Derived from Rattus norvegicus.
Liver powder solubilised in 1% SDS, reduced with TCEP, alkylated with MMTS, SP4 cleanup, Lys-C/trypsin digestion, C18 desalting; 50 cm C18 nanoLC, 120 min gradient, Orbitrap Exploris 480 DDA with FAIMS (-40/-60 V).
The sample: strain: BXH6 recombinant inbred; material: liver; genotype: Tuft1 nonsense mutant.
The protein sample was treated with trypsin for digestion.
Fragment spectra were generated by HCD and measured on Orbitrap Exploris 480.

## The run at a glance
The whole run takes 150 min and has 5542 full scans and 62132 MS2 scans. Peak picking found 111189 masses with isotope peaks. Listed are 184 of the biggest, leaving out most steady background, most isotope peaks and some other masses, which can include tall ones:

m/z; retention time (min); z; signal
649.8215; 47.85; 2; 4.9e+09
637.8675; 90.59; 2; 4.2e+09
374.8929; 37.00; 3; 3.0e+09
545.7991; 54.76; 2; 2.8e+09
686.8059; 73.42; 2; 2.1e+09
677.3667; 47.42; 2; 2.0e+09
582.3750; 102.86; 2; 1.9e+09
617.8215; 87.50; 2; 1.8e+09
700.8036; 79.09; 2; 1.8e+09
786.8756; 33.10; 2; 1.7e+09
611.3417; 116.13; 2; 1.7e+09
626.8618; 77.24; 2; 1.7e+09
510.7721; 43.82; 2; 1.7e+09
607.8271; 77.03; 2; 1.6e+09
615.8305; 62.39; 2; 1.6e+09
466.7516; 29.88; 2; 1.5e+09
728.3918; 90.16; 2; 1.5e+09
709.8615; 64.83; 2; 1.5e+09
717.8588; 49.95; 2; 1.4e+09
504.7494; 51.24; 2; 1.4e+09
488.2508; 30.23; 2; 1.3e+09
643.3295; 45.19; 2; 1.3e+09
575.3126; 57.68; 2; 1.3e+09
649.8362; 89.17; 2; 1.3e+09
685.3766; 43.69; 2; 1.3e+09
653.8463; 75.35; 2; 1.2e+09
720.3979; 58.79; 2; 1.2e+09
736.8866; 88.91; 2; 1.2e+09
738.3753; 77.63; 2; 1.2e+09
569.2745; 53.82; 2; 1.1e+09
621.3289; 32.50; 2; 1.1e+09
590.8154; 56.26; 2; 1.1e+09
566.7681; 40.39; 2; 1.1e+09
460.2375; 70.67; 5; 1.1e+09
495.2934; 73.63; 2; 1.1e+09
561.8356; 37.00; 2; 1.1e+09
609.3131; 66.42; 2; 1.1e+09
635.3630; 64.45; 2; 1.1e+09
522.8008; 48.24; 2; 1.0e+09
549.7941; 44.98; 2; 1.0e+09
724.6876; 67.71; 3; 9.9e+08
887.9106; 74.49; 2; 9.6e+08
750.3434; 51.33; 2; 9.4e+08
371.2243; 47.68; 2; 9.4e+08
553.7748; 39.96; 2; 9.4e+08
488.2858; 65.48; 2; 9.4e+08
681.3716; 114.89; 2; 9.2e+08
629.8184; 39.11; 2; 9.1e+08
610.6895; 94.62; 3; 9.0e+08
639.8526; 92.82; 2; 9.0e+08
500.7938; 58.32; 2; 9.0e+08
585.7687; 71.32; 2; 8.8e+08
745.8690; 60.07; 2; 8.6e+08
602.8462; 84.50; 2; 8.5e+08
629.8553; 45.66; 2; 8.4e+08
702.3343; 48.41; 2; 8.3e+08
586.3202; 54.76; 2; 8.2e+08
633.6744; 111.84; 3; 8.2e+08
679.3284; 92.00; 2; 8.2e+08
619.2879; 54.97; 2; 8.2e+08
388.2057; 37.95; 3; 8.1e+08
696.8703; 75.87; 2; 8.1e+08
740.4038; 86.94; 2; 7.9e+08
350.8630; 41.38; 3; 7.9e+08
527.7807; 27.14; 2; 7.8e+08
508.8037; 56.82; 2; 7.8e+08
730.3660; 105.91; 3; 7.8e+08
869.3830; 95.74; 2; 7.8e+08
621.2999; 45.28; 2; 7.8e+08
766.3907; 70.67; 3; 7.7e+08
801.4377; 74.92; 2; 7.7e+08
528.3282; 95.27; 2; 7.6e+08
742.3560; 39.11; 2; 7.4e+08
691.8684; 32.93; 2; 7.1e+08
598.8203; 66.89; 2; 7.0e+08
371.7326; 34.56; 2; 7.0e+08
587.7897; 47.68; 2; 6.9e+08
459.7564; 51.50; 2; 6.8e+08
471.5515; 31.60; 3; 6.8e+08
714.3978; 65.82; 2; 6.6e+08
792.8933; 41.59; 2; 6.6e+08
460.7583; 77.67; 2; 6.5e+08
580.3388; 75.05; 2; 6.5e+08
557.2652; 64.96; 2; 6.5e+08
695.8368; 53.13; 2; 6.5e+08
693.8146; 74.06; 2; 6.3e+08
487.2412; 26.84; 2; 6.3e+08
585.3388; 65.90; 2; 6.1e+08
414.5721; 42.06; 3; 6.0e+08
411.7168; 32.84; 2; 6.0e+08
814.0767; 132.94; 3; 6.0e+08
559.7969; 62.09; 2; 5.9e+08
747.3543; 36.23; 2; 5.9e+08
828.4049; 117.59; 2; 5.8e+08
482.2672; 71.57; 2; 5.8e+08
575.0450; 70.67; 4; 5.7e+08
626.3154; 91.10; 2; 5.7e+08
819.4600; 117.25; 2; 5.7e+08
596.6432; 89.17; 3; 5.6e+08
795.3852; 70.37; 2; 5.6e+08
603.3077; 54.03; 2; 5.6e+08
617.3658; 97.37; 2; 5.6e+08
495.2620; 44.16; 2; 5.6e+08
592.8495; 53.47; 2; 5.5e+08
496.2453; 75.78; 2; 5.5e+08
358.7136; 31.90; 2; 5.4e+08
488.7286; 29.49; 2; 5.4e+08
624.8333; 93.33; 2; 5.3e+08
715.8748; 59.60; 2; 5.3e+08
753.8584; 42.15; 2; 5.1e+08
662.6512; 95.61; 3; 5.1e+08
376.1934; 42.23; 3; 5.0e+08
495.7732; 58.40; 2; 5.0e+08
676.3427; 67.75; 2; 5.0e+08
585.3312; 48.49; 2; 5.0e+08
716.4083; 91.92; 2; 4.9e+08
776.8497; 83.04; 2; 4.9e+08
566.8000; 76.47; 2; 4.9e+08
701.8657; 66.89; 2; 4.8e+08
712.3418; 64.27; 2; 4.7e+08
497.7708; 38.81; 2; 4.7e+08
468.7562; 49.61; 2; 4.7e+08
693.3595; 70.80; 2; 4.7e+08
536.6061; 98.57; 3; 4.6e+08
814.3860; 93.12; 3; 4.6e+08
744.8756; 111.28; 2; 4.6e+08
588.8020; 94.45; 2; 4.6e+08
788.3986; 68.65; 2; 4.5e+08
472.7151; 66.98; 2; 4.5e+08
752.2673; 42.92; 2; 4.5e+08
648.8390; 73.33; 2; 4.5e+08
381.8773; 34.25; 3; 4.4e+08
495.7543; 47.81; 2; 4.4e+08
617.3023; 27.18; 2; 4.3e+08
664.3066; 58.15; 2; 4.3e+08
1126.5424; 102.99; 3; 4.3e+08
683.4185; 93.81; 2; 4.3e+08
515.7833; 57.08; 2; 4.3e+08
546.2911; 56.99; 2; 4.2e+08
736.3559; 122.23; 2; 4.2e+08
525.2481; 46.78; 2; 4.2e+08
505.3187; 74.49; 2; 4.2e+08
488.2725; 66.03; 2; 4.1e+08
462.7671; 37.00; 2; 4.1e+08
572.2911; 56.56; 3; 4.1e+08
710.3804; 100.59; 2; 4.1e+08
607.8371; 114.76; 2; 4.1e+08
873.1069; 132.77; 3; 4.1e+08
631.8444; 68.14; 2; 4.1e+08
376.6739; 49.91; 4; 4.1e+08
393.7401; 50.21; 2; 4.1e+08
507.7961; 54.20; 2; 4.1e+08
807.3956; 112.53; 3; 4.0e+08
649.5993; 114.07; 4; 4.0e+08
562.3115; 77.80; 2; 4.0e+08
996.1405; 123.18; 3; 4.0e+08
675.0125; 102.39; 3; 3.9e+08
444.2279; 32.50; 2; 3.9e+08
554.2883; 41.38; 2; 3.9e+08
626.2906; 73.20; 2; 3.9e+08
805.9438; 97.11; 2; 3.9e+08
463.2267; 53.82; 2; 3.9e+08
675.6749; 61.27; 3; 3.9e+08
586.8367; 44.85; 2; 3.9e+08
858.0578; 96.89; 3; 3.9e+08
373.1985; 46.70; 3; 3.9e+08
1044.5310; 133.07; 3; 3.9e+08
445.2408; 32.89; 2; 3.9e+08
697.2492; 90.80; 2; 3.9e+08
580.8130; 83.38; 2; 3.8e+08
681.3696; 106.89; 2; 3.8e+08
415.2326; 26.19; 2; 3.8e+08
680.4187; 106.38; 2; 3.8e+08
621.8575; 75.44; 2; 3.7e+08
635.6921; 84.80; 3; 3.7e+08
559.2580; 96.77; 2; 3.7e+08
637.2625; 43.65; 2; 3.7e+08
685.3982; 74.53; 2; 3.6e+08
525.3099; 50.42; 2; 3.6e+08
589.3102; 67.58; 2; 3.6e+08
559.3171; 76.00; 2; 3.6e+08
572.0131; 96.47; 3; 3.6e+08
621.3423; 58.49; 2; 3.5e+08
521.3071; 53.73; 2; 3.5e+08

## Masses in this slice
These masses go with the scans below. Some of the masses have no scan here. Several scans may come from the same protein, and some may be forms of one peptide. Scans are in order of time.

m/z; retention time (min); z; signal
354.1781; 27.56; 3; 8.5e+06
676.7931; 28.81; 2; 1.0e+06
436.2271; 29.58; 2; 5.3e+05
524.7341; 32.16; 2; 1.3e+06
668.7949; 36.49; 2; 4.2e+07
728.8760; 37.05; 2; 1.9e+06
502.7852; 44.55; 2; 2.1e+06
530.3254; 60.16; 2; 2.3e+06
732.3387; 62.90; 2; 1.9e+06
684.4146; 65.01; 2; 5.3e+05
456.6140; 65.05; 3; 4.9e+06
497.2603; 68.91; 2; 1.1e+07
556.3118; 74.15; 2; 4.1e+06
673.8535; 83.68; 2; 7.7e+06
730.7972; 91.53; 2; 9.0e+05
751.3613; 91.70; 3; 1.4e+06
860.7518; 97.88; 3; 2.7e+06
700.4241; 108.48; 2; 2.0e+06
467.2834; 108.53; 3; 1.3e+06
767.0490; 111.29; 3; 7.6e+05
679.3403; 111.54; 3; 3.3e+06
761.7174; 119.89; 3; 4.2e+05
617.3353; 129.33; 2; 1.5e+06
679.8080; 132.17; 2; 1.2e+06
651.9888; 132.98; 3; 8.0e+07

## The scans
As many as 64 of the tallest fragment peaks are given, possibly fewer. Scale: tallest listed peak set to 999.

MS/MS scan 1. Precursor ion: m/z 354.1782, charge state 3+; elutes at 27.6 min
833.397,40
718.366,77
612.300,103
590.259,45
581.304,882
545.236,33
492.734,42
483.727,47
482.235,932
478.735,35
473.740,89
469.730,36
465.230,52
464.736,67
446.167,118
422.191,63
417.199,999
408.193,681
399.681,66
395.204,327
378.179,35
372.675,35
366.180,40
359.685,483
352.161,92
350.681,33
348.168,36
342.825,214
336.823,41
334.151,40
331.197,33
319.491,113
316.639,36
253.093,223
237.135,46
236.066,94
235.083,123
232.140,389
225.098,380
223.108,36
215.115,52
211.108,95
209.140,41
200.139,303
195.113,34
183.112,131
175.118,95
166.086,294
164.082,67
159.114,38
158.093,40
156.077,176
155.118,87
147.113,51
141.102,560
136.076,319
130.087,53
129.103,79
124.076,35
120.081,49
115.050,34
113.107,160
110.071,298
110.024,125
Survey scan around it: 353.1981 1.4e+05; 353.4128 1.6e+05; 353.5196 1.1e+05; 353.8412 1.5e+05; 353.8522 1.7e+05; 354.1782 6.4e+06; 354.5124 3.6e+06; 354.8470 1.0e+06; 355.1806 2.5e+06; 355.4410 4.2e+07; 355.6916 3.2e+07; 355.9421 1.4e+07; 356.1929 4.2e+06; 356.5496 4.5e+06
Identified fragments: [(147.113, "y1"), (718.366, "y6"), (359.685, "y6++"), (833.397, "y7"), (417.199, "y7++"), (473.740, "y8++"), (129.103, "y1-H2O"), (130.087, "y1-NH3"), (350.681, "y6-H2O++"), (408.193, "y7-H2O++"), (464.736, "y8-H2O++"), (465.230, "y8-NH3++"), (211.108, "b2-NH3"), (200.139, "a2"), (348.168, "precursor-H2O+++")]
Leading candidate: NLDEEVVDK, 80%; alternatively another sequence or form, 20%

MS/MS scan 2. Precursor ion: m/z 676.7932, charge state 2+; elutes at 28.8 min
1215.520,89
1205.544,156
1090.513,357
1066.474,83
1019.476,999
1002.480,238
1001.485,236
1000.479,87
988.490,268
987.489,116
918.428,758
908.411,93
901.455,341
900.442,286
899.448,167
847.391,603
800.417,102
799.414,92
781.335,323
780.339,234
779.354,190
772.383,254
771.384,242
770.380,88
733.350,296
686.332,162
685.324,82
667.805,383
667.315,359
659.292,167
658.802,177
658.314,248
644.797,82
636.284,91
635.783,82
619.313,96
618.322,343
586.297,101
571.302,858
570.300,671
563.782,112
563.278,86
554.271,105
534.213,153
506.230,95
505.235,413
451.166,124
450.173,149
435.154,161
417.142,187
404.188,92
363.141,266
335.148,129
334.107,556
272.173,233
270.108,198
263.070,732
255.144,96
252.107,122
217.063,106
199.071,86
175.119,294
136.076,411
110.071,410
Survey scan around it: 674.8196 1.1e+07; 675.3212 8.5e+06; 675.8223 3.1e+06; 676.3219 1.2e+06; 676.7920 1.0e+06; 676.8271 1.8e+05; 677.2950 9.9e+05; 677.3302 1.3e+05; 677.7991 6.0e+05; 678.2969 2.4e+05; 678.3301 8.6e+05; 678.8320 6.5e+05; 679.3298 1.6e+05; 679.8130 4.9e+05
Identified fragments: [(175.119, "y1"), (404.188, "y3"), (505.235, "y4"), (618.322, "y5"), (733.350, "y6"), (847.391, "y7"), (918.428, "y8"), (1019.476, "y9"), (1090.513, "y10"), (1205.544, "y11"), (263.070, "b2"), (334.107, "b3"), (435.154, "b4"), (199.071, "b2-CH4SO"), (270.108, "b3-CH4SO"), (417.142, "b4-H2O"), (644.797, "precursor-CH4SO++")]
Leading candidate: M(ox)DATANDITNDR, 99%

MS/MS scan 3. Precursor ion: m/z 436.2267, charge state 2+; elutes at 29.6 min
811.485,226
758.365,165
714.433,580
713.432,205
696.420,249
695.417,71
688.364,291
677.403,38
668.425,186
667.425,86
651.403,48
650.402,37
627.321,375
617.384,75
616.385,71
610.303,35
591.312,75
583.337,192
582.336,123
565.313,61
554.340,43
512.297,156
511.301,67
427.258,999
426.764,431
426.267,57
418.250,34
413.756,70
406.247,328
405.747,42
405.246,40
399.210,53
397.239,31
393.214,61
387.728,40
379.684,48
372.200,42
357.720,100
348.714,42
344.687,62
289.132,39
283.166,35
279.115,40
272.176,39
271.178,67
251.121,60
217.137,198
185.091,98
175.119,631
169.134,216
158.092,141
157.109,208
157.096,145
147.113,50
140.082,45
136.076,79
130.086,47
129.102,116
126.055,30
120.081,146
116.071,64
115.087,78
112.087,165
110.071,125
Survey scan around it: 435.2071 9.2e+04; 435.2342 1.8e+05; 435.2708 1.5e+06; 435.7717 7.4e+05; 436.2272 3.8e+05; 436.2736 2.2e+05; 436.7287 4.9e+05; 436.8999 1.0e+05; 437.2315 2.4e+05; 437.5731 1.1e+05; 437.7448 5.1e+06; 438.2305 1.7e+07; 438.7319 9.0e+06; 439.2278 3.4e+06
Identified fragments: [(175.119, "y1"), (399.210, "y3"), (512.297, "y4"), (627.321, "y5"), (758.365, "y6"), (379.684, "y6++"), (157.109, "y1-H2O"), (158.092, "y1-NH3"), (217.137, "a2"), (110.071, "Imm-H"), (112.087, "Imm-R-NH3")]
Leading candidate: LMDLSHR, 99%

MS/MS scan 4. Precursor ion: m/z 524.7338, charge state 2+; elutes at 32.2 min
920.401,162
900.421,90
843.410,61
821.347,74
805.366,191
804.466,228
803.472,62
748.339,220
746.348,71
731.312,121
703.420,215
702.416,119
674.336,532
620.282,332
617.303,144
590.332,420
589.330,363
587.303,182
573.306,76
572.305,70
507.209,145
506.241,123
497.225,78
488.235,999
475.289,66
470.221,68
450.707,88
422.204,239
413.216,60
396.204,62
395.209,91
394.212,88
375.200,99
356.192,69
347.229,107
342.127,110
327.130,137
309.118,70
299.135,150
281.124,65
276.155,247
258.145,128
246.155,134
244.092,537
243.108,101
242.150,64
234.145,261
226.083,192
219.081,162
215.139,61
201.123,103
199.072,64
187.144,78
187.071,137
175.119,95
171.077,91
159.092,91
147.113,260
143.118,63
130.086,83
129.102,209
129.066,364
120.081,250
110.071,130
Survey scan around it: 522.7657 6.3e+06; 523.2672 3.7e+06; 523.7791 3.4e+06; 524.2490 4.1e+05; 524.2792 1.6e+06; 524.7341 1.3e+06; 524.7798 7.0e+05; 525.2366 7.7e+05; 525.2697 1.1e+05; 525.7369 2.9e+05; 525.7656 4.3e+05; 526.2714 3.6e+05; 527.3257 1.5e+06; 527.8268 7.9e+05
Identified fragments: [(147.113, "y1"), (276.155, "y2"), (488.235, "y4"), (587.303, "y5"), (674.336, "y6"), (920.401, "y8"), (129.066, "b2"), (244.092, "b3"), (129.102, "y1-H2O"), (130.086, "y1-NH3"), (258.145, "y2-H2O"), (470.221, "y4-H2O"), (226.083, "b3-H2O"), (342.127, "int PDE")]
Leading candidate: GADMSVPDEK, 99%
Looks chimeric with: EGLQNMEAR [z=2] - y1 175.119, b2 187.071, y2 246.155, y3 375.200, y4 506.241, y5 620.282, y6 748.339

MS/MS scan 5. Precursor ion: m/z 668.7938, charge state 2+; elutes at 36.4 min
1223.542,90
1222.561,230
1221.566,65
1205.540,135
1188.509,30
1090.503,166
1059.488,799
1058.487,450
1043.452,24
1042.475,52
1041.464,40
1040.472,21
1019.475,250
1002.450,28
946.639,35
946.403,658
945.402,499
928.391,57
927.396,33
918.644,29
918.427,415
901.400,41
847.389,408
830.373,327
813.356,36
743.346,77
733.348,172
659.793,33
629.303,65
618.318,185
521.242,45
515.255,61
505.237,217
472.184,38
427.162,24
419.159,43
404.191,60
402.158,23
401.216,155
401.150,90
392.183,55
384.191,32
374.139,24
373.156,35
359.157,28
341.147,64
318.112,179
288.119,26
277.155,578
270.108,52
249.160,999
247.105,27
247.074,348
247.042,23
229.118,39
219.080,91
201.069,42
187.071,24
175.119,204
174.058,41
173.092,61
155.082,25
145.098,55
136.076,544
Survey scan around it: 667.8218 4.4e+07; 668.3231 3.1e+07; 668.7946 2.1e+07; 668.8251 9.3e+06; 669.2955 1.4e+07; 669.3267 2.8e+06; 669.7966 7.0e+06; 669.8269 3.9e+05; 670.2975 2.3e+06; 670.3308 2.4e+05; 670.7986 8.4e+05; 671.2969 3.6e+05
Against scan 2, this peptide measures about 16.00 Da lighter. The peaks in common include scan 2's y4, y5, y6, y7, y8, y9, y10 and y11. Moved by the same mass: that scan's b2 to 247.074, b3 to 318.112, b4 to 419.159.
Identified fragments: [(175.119, "y1"), (404.191, "y3"), (505.237, "y4"), (618.318, "y5"), (733.348, "y6"), (847.389, "y7"), (918.427, "y8"), (1019.475, "y9"), (1090.503, "y10"), (1205.540, "y11"), (247.074, "b2"), (318.112, "b3"), (419.159, "b4"), (901.400, "y8-NH3"), (1002.450, "y9-NH3"), (1188.509, "y11-NH3"), (401.150, "b4-H2O"), (472.184, "b5-H2O"), (219.080, "a2"), (659.793, "precursor-H2O++"), (270.108, "int DAT-H2O"), (288.119, "int DAT"), (359.157, "int DATA")]
Leading candidate: MDATANDITNDR, 99%

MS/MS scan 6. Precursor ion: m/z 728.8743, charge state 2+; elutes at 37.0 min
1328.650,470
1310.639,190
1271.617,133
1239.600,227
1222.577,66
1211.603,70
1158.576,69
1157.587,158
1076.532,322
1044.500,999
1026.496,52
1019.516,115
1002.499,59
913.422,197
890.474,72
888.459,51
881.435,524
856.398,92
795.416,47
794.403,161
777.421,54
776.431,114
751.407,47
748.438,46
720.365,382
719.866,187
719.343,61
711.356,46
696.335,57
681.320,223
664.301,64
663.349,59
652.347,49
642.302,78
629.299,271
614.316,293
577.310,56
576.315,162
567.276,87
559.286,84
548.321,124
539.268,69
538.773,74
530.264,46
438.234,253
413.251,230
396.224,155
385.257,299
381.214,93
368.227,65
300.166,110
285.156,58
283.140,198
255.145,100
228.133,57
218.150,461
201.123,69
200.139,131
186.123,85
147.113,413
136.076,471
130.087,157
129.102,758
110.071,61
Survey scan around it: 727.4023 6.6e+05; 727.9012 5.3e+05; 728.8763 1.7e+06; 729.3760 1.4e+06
Identified fragments: [(147.113, "y1"), (218.150, "y2"), (381.214, "y3"), (438.234, "y4"), (567.276, "y5"), (681.320, "y6"), (794.403, "y7"), (881.435, "y8"), (1044.500, "y9"), (1157.587, "y10"), (1271.617, "y11"), (1328.650, "y12"), (186.123, "b2"), (300.166, "b3"), (413.251, "b4"), (576.315, "b5"), (663.349, "b6"), (776.431, "b7"), (890.474, "b8"), (1019.516, "b9"), (1076.532, "b10"), (538.773, "b10++"), (1239.600, "b11"), (1310.639, "b12"), (129.102, "y1-H2O"), (130.087, "y1-NH3"), (200.139, "y2-H2O"), (201.123, "y2-NH3"), (1026.496, "y9-H2O"), (283.140, "b3-NH3"), (396.224, "b4-NH3"), (559.286, "b5-NH3"), (530.264, "b10-NH3++"), (1222.577, "b11-NH3"), (385.257, "a4"), (548.321, "a5"), (748.438, "a7"), (1211.603, "a11"), (719.866, "precursor-H2O++"), (720.365, "precursor-NH3++"), (228.133, "int NI"), (285.156, "int GNI"), (136.076, "Imm-Y")]
Leading candidate: KGNIYSINEGYAK, 99%

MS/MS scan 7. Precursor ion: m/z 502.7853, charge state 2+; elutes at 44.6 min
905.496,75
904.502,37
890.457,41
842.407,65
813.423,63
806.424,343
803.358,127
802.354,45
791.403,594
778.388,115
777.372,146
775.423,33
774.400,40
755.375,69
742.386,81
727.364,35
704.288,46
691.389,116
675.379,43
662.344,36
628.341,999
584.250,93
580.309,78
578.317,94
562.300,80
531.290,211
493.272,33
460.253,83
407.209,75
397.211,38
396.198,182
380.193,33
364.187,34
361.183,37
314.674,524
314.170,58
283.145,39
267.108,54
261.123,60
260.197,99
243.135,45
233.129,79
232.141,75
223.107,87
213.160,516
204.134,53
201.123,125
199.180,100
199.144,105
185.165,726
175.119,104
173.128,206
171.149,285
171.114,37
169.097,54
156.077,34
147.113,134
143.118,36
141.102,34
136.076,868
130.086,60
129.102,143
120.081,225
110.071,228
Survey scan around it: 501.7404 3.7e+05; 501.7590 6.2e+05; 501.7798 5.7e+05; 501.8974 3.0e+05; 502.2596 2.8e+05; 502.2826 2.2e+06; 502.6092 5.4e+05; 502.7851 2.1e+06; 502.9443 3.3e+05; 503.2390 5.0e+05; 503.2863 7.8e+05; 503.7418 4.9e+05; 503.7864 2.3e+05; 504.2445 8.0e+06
Identified fragments: [(147.113, "y1"), (260.197, "y2"), (578.317, "y6"), (691.389, "y7"), (806.424, "y8"), (905.496, "y9"), (199.144, "b2"), (314.170, "b3"), (129.102, "y1-H2O"), (130.086, "y1-NH3"), (727.364, "b8-H2O"), (171.149, "a2")]
Leading candidate: VVDLGSSSLK, 90%
Looks chimeric with: VIYPAVEGR [z=2] - y1 175.119, b2 213.160, y2 232.141, y3 361.183, y4 460.253, y5 531.290, y6 628.341, y7 791.403

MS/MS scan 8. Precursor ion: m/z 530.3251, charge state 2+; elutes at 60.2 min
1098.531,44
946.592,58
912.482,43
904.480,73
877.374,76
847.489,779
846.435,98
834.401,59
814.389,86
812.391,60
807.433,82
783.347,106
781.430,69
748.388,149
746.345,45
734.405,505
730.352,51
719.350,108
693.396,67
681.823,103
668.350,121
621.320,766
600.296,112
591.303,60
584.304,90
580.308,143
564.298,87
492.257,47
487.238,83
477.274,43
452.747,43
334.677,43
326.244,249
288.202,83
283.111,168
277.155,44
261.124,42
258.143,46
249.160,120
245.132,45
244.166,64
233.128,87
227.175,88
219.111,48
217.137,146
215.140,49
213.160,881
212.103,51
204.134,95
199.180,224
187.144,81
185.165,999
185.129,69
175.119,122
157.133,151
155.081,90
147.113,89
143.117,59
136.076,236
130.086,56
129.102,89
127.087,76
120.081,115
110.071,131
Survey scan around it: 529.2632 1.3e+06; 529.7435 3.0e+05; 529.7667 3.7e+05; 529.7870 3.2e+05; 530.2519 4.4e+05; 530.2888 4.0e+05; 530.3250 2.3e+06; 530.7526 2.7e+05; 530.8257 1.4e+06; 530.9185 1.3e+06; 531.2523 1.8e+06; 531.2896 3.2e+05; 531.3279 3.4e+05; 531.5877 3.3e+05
Identified fragments: [(147.113, "y1"), (204.134, "y2"), (564.298, "y6"), (621.320, "y7"), (734.405, "y8"), (847.489, "y9"), (213.160, "b2"), (326.244, "b3"), (129.102, "y1-H2O"), (130.086, "y1-NH3"), (185.165, "a2"), (199.180, "int LL-CO"), (227.175, "int LL"), (258.143, "int LGS")]
Leading candidate: LVLLGSSSVGK, 99%

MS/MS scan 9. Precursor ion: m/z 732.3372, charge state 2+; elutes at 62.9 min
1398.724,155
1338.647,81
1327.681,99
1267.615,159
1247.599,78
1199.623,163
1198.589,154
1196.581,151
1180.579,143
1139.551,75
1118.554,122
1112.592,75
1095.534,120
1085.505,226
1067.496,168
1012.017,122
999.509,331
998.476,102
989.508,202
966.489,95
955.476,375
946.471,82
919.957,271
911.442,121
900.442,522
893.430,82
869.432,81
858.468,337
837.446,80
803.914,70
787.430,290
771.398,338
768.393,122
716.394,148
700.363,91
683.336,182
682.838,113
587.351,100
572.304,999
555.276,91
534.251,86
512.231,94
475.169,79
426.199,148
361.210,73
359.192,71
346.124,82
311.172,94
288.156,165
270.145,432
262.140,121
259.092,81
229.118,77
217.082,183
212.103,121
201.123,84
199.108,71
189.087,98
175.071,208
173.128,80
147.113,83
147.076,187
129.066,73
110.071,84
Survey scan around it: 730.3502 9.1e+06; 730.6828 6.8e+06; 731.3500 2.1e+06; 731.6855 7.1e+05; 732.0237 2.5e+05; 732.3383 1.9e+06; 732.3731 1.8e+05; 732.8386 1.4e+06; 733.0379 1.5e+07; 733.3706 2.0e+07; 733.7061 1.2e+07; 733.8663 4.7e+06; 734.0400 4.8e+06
Identified fragments: [(587.351, "y5"), (716.394, "y6"), (787.430, "y7"), (858.468, "y8"), (989.508, "y9"), (1118.554, "y10"), (1247.599, "y11"), (217.082, "b2"), (346.124, "b3"), (475.169, "b4"), (189.087, "a2")]
Leading candidate: SEEEMAAEAEVLR, 99%

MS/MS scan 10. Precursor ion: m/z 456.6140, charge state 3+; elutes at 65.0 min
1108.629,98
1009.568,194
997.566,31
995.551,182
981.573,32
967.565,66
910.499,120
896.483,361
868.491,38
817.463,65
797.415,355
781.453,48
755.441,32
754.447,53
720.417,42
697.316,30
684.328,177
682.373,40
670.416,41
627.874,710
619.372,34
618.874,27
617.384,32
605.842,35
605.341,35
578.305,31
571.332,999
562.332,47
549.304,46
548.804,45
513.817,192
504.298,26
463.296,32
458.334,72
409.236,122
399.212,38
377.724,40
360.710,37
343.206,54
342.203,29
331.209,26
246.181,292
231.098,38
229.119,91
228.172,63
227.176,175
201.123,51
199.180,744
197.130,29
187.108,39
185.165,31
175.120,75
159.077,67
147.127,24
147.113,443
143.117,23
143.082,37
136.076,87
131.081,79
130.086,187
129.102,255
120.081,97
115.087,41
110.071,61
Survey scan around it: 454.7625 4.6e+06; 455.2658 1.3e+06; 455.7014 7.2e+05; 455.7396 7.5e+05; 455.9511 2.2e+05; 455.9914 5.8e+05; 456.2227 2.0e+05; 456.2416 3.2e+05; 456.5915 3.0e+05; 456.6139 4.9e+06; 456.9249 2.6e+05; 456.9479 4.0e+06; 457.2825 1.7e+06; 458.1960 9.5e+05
Identified fragments: [(147.113, "y1"), (246.181, "y2"), (458.334, "y4"), (670.416, "y6"), (463.296, "y8++"), (513.817, "y9++"), (571.332, "y10++"), (627.874, "y11++"), (227.176, "b2"), (342.203, "b3"), (910.499, "b8"), (129.102, "y1-H2O"), (130.086, "y1-NH3"), (228.172, "y2-H2O"), (562.332, "y10-H2O++"), (618.874, "y11-H2O++"), (199.180, "a2"), (201.123, "int TV"), (229.119, "int LD"), (619.372, "y11-H2O++ isotope")]
Leading candidate: LLDTVRPDIVVK, 99%

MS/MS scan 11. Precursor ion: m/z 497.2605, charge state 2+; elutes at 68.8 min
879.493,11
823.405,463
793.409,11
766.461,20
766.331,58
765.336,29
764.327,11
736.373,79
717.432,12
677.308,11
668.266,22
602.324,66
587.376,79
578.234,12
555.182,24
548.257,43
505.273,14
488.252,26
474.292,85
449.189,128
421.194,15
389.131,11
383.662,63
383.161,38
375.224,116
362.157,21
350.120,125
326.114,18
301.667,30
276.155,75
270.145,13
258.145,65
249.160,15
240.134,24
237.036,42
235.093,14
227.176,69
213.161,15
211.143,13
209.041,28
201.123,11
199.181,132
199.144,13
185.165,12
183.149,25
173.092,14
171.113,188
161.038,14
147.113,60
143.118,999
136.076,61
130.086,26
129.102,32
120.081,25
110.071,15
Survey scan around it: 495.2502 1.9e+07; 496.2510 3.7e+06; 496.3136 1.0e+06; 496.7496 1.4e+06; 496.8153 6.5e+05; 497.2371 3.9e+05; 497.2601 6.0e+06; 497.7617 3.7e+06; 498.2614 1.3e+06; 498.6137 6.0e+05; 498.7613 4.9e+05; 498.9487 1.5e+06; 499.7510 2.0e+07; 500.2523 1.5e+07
Identified fragments: [(147.113, "y1"), (276.155, "y2"), (375.224, "y3"), (474.292, "y4"), (587.376, "y5"), (736.373, "y6"), (823.405, "y7"), (171.113, "b2"), (258.145, "b3"), (129.102, "y1-H2O"), (130.086, "y1-NH3"), (240.134, "b3-H2O"), (389.131, "b4-H2O"), (143.118, "a2"), (488.252, "precursor-H2O++"), (185.165, "int IV-CO"), (199.144, "int VV"), (201.123, "int IS"), (209.041, "int SC(mmts)-CO"), (213.161, "int IV"), (237.036, "int SC(mmts)"), (350.120, "int ISC(mmts)"), (362.157, "int C(mmts)IV"), (449.189, "int SC(mmts)IV")]
Leading candidate: GISC(mmts)IVVEK, 99%

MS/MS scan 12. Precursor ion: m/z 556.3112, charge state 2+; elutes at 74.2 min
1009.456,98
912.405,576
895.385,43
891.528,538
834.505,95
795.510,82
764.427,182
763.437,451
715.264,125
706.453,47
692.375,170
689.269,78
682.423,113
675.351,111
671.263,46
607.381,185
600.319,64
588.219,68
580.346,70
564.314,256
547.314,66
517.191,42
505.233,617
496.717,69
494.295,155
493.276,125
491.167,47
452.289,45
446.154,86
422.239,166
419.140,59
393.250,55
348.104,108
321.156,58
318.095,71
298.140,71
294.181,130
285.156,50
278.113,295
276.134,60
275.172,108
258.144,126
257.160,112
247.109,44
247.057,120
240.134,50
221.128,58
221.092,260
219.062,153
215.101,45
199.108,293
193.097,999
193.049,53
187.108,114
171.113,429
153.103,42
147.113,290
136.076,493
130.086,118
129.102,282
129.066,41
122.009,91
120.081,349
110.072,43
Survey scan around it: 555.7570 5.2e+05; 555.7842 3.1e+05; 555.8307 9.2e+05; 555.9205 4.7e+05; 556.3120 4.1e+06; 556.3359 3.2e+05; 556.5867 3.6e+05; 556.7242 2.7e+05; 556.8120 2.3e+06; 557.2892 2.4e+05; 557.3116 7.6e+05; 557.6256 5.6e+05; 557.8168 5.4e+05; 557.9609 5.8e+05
Identified fragments: [(147.113, "y1"), (294.181, "y2"), (393.250, "y3"), (494.295, "y4"), (607.381, "y5"), (706.453, "y6"), (834.505, "y8"), (891.528, "y9"), (221.092, "b2"), (278.113, "b3"), (505.233, "b6"), (129.102, "y1-H2O"), (130.086, "y1-NH3"), (600.319, "b7-H2O"), (193.097, "a2"), (547.314, "precursor-H2O++"), (129.066, "int GA"), (285.156, "int GAGV"), (120.081, "Imm-F"), (136.076, "Imm-Y")]
Leading candidate: GYGAGVITVFK, 99%

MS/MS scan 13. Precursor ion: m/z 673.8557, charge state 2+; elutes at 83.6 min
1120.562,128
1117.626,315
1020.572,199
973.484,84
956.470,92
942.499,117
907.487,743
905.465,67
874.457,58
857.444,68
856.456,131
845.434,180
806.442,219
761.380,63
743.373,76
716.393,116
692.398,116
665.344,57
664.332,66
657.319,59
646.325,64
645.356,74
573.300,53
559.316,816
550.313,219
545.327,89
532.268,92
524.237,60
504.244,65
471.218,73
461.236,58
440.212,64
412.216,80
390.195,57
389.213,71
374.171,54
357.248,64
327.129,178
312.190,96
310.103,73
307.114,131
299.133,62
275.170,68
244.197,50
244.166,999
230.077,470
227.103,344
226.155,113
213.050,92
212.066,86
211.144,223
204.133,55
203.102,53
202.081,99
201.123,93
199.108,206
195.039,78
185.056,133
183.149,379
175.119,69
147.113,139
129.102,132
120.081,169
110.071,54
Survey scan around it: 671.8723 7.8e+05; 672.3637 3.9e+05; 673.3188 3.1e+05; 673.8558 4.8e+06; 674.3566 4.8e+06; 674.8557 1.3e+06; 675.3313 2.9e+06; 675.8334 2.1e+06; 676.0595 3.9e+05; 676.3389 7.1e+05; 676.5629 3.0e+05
Identified fragments: [(147.113, "y1"), (244.166, "y2"), (357.248, "y3"), (545.327, "y5"), (692.398, "y6"), (806.442, "y7"), (907.487, "y8"), (1020.572, "y9"), (1117.626, "y10"), (559.316, "y10++"), (230.077, "b2"), (327.129, "b3"), (440.212, "b4"), (129.102, "y1-H2O"), (226.155, "y2-H2O"), (550.313, "y10-H2O++"), (212.066, "b2-H2O"), (213.050, "b2-NH3"), (310.103, "b3-NH3"), (524.237, "b5-NH3"), (202.081, "a2"), (299.133, "a3"), (412.216, "a4"), (183.149, "int PL-CO"), (211.144, "int PL"), (312.190, "int PLT"), (573.300, "int PLTNF"), (120.081, "Imm-F")]
Leading candidate: DNPLTNFSTIPK, 99%

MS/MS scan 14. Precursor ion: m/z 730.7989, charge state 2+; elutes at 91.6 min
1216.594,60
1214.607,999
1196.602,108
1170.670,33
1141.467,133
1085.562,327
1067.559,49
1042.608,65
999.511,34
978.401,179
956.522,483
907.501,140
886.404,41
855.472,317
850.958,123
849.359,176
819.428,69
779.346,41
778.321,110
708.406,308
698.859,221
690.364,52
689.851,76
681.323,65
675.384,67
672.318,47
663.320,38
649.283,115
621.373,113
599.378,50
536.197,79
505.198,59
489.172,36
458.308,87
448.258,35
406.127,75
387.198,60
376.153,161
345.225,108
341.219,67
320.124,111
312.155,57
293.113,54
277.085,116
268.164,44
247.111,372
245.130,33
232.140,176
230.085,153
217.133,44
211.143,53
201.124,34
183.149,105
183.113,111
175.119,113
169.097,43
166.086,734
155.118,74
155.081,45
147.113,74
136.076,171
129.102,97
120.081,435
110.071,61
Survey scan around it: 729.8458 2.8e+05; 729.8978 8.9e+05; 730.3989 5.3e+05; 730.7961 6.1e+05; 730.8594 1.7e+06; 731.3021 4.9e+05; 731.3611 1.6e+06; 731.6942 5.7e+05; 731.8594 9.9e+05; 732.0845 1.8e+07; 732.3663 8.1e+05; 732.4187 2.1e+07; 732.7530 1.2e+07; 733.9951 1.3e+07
Identified fragments: [(175.119, "y1"), (387.198, "y3"), (536.197, "y4"), (649.283, "y5"), (778.321, "y6"), (849.359, "y7"), (978.401, "y8"), (1141.467, "y9"), (320.124, "b3"), (120.081, "Imm-F"), (136.076, "Imm-Y")]
Leading candidate: DGFYEAELC(mmts)PDR, 99%
Looks chimeric with: VM(ox)EETFSYLLGR [z=2] - y2 232.140, b2 247.111, y3 345.225, b3 376.153, y4 458.308, b4 505.198, y5 621.373, y6 708.406, y7 855.472, y8 956.522, y9 1085.562, y10 1214.607

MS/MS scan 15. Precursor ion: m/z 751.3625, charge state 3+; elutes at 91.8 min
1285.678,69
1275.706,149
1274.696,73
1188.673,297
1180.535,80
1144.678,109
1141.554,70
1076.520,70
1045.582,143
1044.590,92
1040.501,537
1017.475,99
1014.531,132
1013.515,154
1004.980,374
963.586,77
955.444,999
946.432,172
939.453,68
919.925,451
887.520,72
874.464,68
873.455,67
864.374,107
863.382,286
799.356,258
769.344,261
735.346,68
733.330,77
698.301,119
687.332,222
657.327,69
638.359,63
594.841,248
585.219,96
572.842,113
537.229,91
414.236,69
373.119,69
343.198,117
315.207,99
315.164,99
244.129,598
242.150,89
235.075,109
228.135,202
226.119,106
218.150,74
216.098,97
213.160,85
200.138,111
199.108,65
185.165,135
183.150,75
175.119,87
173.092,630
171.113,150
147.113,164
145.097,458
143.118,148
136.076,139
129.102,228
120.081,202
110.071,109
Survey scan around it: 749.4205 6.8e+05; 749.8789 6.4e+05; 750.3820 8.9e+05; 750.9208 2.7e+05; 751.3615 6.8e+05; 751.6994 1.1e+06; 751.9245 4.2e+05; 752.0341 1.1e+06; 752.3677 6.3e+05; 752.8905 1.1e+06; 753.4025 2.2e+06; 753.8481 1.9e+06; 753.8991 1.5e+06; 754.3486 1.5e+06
Identified fragments: [(147.113, "y1"), (218.150, "y2"), (585.219, "y5"), (698.301, "y6"), (769.344, "y7"), (939.453, "y9"), (799.356, "y14++"), (863.382, "y15++"), (919.925, "y16++"), (955.444, "y17++"), (1004.980, "y18++"), (1040.501, "y19++"), (173.092, "b2"), (244.129, "b3"), (343.198, "b4"), (414.236, "b5"), (657.327, "b12++"), (129.102, "y1-H2O"), (200.138, "y2-H2O"), (946.432, "y17-H2O++"), (226.119, "b3-H2O"), (638.359, "b7-NH3"), (145.097, "a2"), (143.118, "int AV-CO"), (171.113, "int AV"), (242.150, "int LQ")]
Leading candidate: TAAVALQEEREDAVALC(mmts)SMAK, 99%

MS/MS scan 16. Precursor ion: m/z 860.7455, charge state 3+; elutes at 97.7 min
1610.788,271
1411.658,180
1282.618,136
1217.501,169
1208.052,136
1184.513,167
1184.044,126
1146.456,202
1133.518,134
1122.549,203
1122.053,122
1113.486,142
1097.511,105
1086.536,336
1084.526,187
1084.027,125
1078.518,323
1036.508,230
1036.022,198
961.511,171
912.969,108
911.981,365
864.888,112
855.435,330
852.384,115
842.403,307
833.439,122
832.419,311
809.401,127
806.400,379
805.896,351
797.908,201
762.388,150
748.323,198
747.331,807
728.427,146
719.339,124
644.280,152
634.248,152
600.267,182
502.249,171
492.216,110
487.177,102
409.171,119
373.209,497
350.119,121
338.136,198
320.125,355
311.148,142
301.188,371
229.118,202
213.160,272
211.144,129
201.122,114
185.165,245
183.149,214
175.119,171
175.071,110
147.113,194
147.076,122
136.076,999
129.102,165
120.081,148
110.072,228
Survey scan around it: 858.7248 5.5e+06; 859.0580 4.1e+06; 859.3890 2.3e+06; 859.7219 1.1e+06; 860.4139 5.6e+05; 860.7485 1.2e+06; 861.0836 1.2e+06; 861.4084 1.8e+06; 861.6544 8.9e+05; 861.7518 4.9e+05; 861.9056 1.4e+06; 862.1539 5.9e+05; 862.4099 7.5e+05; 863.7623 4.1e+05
Identified fragments: [(147.113, "y1"), (373.209, "y3"), (502.249, "y4"), (728.427, "y6"), (762.388, "y13++"), (1610.788, "y14"), (805.896, "y14++"), (855.435, "y15++"), (911.981, "y16++"), (961.511, "y17++"), (1036.022, "y18++"), (1086.536, "y19++"), (1122.053, "y20++"), (175.071, "b2"), (338.136, "b3"), (409.171, "b4"), (129.102, "y1-H2O"), (320.125, "b3-H2O"), (492.216, "b5-H2O"), (147.076, "a2"), (350.119, "int TC(mmts)V"), (110.072, "Imm-H"), (136.076, "Imm-Y"), (806.400, "y14++ isotope"), (1122.549, "y20++ isotope")]
Leading candidate: SSYATC(mmts)VLVSEEDTHAIIIEPEK, 99%

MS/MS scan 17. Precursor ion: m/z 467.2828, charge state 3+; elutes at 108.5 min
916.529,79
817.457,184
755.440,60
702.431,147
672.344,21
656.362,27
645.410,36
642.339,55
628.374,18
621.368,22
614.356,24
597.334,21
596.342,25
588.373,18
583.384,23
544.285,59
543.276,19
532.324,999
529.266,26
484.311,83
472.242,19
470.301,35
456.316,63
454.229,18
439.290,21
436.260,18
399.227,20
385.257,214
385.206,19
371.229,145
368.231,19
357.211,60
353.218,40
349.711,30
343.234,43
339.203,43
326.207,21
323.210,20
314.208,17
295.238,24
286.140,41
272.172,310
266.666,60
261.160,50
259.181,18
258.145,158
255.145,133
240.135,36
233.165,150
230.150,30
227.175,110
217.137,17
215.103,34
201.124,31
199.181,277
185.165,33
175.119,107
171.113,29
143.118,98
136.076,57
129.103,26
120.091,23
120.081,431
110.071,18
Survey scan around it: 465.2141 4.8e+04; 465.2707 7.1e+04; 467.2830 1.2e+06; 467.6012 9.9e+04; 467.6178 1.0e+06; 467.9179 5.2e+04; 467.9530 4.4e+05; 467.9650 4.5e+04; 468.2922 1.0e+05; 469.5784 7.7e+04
Identified fragments: [(175.119, "y1"), (272.172, "y2"), (385.257, "y3"), (532.324, "y4"), (266.666, "y4++"), (645.410, "y5"), (323.210, "y5++"), (702.431, "y6"), (817.457, "y7"), (916.529, "y8"), (227.175, "b2"), (314.208, "b3"), (371.229, "b4"), (484.311, "b5"), (583.384, "b6"), (255.145, "y2-NH3"), (368.231, "y3-NH3"), (353.218, "b4-H2O"), (199.181, "a2"), (343.234, "a4"), (456.316, "a5"), (143.118, "int GI-CO"), (171.113, "int GI"), (201.124, "int IS"), (215.103, "int VD"), (233.165, "int IF-CO"), (240.135, "int ISG-H2O"), (258.145, "int ISG"), (261.160, "int IF"), (286.140, "int DGI"), (357.211, "int SGIV"), (385.206, "int GIVD"), (120.081, "Imm-F")]
Leading candidate: IISGIVDGIFLPR, 99%

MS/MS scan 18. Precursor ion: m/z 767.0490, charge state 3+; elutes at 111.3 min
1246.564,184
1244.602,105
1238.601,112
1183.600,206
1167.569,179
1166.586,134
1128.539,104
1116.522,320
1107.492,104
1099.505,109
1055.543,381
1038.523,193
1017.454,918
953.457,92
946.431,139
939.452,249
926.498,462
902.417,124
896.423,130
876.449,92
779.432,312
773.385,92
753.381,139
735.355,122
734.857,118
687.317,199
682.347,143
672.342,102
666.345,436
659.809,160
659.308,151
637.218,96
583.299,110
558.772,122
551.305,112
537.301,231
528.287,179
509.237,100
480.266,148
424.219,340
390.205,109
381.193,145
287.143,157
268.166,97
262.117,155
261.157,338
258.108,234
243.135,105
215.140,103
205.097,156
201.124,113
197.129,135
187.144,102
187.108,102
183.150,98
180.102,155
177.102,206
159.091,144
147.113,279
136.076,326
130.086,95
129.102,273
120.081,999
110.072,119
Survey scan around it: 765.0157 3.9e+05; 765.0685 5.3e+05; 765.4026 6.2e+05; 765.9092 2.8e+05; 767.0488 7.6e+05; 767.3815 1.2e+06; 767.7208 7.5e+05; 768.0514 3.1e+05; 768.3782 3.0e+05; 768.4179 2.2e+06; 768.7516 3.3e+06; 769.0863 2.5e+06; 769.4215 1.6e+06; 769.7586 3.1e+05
Identified fragments: [(147.113, "y1"), (261.157, "y2"), (424.219, "y3"), (537.301, "y4"), (666.345, "y5"), (779.432, "y6"), (926.498, "y7"), (1055.543, "y8"), (1183.600, "y9"), (268.166, "b3"), (528.287, "b5"), (672.342, "b7"), (773.385, "b8"), (902.417, "b9"), (1017.454, "b10"), (1116.522, "b11"), (129.102, "y1-H2O"), (130.086, "y1-NH3"), (1038.523, "y8-NH3"), (1166.586, "y9-NH3"), (583.299, "y9-H2O++"), (953.457, "b10-CH4SO"), (197.129, "int PV"), (215.140, "int LE-CO"), (243.135, "int LE"), (258.108, "int QE"), (390.205, "int EFL"), (120.081, "Imm-F"), (136.076, "Imm-Y")]
Leading candidate: APVIM(ox)GSTEDVQEFLEIYNK, 98%

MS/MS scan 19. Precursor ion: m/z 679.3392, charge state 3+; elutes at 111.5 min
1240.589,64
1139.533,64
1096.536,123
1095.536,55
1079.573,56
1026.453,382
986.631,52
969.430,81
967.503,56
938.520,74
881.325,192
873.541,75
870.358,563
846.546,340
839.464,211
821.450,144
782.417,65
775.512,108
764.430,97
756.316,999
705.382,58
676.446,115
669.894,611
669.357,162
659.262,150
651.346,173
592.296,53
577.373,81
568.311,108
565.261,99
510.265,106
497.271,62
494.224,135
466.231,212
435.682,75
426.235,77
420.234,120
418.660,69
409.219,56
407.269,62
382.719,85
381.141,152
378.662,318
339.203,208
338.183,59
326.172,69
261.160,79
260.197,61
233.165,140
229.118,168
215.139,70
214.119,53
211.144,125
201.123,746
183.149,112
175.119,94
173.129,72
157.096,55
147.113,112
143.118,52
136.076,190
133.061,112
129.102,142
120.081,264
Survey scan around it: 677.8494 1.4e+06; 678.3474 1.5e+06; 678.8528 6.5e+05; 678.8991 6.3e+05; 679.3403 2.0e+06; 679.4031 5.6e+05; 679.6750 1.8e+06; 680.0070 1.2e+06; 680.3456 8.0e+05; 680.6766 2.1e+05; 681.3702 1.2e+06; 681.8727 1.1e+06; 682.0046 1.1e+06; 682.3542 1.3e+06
Identified fragments: [(175.119, "y1"), (338.183, "y2"), (409.219, "y3"), (510.265, "y4"), (659.262, "y5"), (756.316, "y6"), (378.662, "y6++"), (870.358, "y7"), (435.682, "y7++"), (969.430, "y8"), (1026.453, "y9"), (1139.533, "y10"), (1240.589, "y11"), (229.118, "b2"), (326.172, "b3"), (201.123, "a2"), (129.102, "int GV-CO"), (157.096, "int GV"), (183.149, "int IP-CO"), (211.144, "int IP"), (214.119, "int VN"), (215.139, "int TL"), (339.203, "int PLQ"), (426.235, "int PLQS"), (497.271, "int PLQSA"), (568.311, "int PLQSAA"), (136.076, "Imm-Y")]
Leading candidate: DIPLQSAATLGVNPC(mmts)TAYR, 99%

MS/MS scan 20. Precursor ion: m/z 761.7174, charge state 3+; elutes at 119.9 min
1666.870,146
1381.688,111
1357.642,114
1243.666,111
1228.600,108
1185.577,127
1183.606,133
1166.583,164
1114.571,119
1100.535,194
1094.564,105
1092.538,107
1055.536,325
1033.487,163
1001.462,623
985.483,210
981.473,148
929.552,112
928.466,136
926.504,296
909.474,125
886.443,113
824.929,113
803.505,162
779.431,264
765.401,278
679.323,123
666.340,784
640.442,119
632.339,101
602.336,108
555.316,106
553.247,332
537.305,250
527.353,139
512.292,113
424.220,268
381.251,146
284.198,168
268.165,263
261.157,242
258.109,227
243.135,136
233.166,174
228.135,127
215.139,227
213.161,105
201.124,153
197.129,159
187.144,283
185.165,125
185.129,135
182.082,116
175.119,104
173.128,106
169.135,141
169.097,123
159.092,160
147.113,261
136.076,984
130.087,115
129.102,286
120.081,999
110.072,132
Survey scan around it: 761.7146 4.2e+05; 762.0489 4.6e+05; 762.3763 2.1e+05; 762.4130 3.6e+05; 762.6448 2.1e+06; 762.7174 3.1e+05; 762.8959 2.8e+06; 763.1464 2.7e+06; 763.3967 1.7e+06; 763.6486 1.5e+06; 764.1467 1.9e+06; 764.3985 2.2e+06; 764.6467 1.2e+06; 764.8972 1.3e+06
Against scan 18, the neutral mass is about 15.99 Da lighter. The peaks in common include that scan's y2, y3, y4, y5, y6, y7, y8 and y9. Shifted by that mass: scan 18's b5 to 512.292, b10 to 1001.462, b11 to 1100.535.
Identified fragments: [(147.113, "y1"), (261.157, "y2"), (424.220, "y3"), (537.305, "y4"), (666.340, "y5"), (779.431, "y6"), (926.504, "y7"), (1055.536, "y8"), (1183.606, "y9"), (169.097, "b2"), (268.165, "b3"), (381.251, "b4"), (512.292, "b5"), (886.443, "b9"), (1001.462, "b10"), (1100.535, "b11"), (1228.600, "b12"), (1357.642, "b13"), (129.102, "y1-H2O"), (130.087, "y1-NH3"), (909.474, "y7-NH3"), (1166.583, "y9-NH3"), (169.135, "int PV-CO"), (185.165, "int VI-CO"), (197.129, "int PV"), (213.161, "int VI"), (215.139, "int LE-CO"), (228.135, "int VQ"), (243.135, "int LE"), (258.109, "int QE"), (120.081, "Imm-F"), (136.076, "Imm-Y")]
Leading candidate: APVIMGSTEDVQEFLEIYNK, 99%

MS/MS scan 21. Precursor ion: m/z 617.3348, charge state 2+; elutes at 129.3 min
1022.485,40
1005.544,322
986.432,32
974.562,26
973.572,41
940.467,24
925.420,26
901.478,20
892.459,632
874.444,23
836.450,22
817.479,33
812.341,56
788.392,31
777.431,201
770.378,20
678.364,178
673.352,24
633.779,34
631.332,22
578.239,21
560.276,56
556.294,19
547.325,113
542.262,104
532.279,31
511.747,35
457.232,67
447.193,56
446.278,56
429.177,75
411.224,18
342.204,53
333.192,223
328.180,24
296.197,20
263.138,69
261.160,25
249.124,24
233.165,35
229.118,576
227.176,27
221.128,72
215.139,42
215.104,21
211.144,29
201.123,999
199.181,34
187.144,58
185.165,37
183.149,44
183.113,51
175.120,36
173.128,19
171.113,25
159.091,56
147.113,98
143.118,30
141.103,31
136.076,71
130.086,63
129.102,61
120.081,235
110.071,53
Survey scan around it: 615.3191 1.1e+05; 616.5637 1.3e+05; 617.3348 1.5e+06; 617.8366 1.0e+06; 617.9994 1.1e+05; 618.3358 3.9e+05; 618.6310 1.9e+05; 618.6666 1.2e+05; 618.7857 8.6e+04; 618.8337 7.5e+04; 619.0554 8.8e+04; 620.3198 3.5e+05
Identified fragments: [(147.113, "y1"), (333.192, "y2"), (446.278, "y3"), (547.325, "y4"), (678.364, "y5"), (777.431, "y6"), (892.459, "y7"), (1005.544, "y8"), (229.118, "b2"), (342.204, "b3"), (457.232, "b4"), (556.294, "b5"), (788.392, "b7"), (901.478, "b8"), (129.102, "y1-H2O"), (130.086, "y1-NH3"), (874.444, "y7-H2O"), (770.378, "b7-H2O"), (201.123, "a2"), (187.144, "int TL-CO"), (199.181, "int LI-CO"), (215.104, "int DV"), (215.139, "int TL"), (227.176, "int LI"), (447.193, "int DVMT"), (159.091, "Imm-W")]
Leading candidate: DLIDVMTLWK, 99%

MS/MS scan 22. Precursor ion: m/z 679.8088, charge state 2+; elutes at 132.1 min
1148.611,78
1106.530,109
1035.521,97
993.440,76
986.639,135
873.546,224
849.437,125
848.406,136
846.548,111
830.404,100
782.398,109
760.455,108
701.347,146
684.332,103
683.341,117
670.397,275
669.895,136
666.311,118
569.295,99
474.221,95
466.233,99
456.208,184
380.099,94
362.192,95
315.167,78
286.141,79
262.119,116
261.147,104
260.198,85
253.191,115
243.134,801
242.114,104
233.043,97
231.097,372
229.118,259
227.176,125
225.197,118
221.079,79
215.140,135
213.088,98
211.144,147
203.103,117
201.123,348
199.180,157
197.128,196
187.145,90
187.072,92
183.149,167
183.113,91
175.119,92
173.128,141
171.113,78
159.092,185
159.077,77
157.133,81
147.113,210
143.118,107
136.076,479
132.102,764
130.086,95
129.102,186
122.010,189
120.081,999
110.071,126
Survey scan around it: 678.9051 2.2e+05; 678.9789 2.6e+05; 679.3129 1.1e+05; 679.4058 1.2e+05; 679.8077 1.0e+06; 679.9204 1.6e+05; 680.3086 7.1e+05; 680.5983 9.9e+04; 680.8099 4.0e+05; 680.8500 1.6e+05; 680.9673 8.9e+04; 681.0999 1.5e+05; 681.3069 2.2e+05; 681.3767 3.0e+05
Identified fragments: [(132.102, "y1"), (261.147, "y2"), (362.192, "y3"), (229.118, "b2"), (286.141, "b3"), (474.221, "b5"), (701.347, "b7"), (848.406, "b8"), (243.134, "y2-H2O"), (456.208, "b5-H2O"), (569.295, "b6-H2O"), (683.341, "b7-H2O"), (830.404, "b8-H2O"), (201.123, "a2"), (159.077, "int GT"), (203.103, "int TE-CO"), (213.088, "int TE-H2O"), (231.097, "int TE"), (262.119, "int NF"), (315.167, "int SLN"), (120.081, "Imm-F")]
Leading candidate: LDGTSLNFC(mmts)TEL, 90%

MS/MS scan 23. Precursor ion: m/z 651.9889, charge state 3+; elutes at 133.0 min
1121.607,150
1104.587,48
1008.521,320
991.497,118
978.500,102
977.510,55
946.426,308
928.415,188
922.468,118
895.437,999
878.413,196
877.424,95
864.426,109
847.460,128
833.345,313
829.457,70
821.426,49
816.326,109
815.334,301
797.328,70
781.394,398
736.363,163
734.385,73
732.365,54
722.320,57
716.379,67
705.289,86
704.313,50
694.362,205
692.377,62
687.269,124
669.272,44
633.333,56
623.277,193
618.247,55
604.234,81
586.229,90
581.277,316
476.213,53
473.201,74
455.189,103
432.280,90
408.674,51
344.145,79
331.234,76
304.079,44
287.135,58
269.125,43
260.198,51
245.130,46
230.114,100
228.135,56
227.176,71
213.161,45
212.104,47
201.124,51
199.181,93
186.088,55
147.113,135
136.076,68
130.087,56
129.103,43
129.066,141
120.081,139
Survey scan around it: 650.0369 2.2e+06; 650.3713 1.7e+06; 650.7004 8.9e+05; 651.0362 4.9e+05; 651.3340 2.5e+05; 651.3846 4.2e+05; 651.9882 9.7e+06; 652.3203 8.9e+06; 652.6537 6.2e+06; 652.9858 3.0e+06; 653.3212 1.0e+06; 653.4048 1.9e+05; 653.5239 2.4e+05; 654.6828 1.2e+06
Identified fragments: [(147.113, "y1"), (260.198, "y2"), (331.234, "y3"), (432.280, "y4"), (581.277, "y5"), (694.362, "y6"), (781.394, "y7"), (895.437, "y8"), (1008.521, "y9"), (1121.607, "y10"), (129.066, "b2"), (186.088, "b3"), (287.135, "b4"), (473.201, "b6"), (604.234, "b7"), (705.289, "b8"), (833.345, "b9"), (946.426, "b10"), (129.103, "y1-H2O"), (130.087, "y1-NH3"), (877.424, "y8-H2O"), (878.413, "y8-NH3"), (991.497, "y9-NH3"), (1104.587, "y10-NH3"), (269.125, "b4-H2O"), (455.189, "b6-H2O"), (586.229, "b7-H2O"), (687.269, "b8-H2O"), (815.334, "b9-H2O"), (816.326, "b9-NH3"), (928.415, "b10-H2O"), (199.181, "int LL-CO"), (201.124, "int SL"), (212.104, "int TQ-H2O"), (227.176, "int LL"), (228.135, "int LN"), (230.114, "int TQ")]
Leading candidate: AGGTGEMTQLLNSLC(mmts)TAIK, 99%

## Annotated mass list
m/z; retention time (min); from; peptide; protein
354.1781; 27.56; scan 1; NLDEEVVDK (uncertain); Sult1c2a (or a close relative), if the peptide is right
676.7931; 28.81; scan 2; M(ox)DATANDITNDR; Pdia4
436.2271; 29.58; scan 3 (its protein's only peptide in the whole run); LMDLSHR; Nup54 (rests on one peptide)
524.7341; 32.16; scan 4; GADMSVPDEK; Ankfy1
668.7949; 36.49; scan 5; MDATANDITNDR; Pdia4
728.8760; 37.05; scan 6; KGNIYSINEGYAK; Fbp1
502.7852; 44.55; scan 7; VVDLGSSSLK; Rab17
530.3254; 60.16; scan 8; LVLLGSSSVGK; Rab17
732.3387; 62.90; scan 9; SEEEMAAEAEVLR; Fhit
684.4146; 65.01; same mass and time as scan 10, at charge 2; LLDTVRPDIVVK; Fbxo6
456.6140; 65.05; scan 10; LLDTVRPDIVVK; Fbxo6
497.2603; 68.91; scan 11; GISC(mmts)IVVEK; Acad8
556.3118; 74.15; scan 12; GYGAGVITVFK; Adprs
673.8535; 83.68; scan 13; DNPLTNFSTIPK; Sult1c2a
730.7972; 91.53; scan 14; DGFYEAELC(mmts)PDR; Rela
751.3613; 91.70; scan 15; TAAVALQEEREDAVALC(mmts)SMAK; Acad8
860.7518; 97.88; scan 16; SSYATC(mmts)VLVSEEDTHAIIIEPEK; Fbp1
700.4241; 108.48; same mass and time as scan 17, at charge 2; IISGIVDGIFLPR; Ces2h
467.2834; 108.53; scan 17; IISGIVDGIFLPR; Ces2h
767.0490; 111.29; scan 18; APVIM(ox)GSTEDVQEFLEIYNK; Fbp1
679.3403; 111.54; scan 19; DIPLQSAATLGVNPC(mmts)TAYR; Mecr
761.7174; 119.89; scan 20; APVIMGSTEDVQEFLEIYNK; Fbp1
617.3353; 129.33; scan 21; DLIDVMTLWK; Fbxo6
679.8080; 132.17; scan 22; LDGTSLNFC(mmts)TEL; a variant or close relative of Sult1c2a
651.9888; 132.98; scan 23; AGGTGEMTQLLNSLC(mmts)TAIK; Fbp1

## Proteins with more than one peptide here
- Scans 6, 16, 18, 20 and 23: 4 peptides of Fructose-1,6-bisphosphatase 1 (Fbp1, P19112). These scans cover residues 25-43, 88-110, 206-218 and 315-334 of its 363 residues.
- Scans 7 and 8: 2 peptides of Ras-related protein Rab-17 (Rab17, A0A9K3Y7P9). These scans cover residues 22-32 and 59-68 of its 213 residues.
- Scans 10 and 21: 2 peptides of F-box only protein 6 (Fbxo6, Q923V4). These scans cover residues 37-46 and 148-159 of its 284 residues.
- Scans 11 and 15: 2 peptides of Isobutyryl-CoA dehydrogenase, mitochondrial (Acad8, A0A8I5ZQL5). These scans cover residues 212-220 and 333-353 of its 413 residues.
- Scans 13 and 22: 2 peptides of Sulfotransferase 1C2A (Sult1c2a, Q9WUW9) or of its close relatives. Scan 1 may belong here too.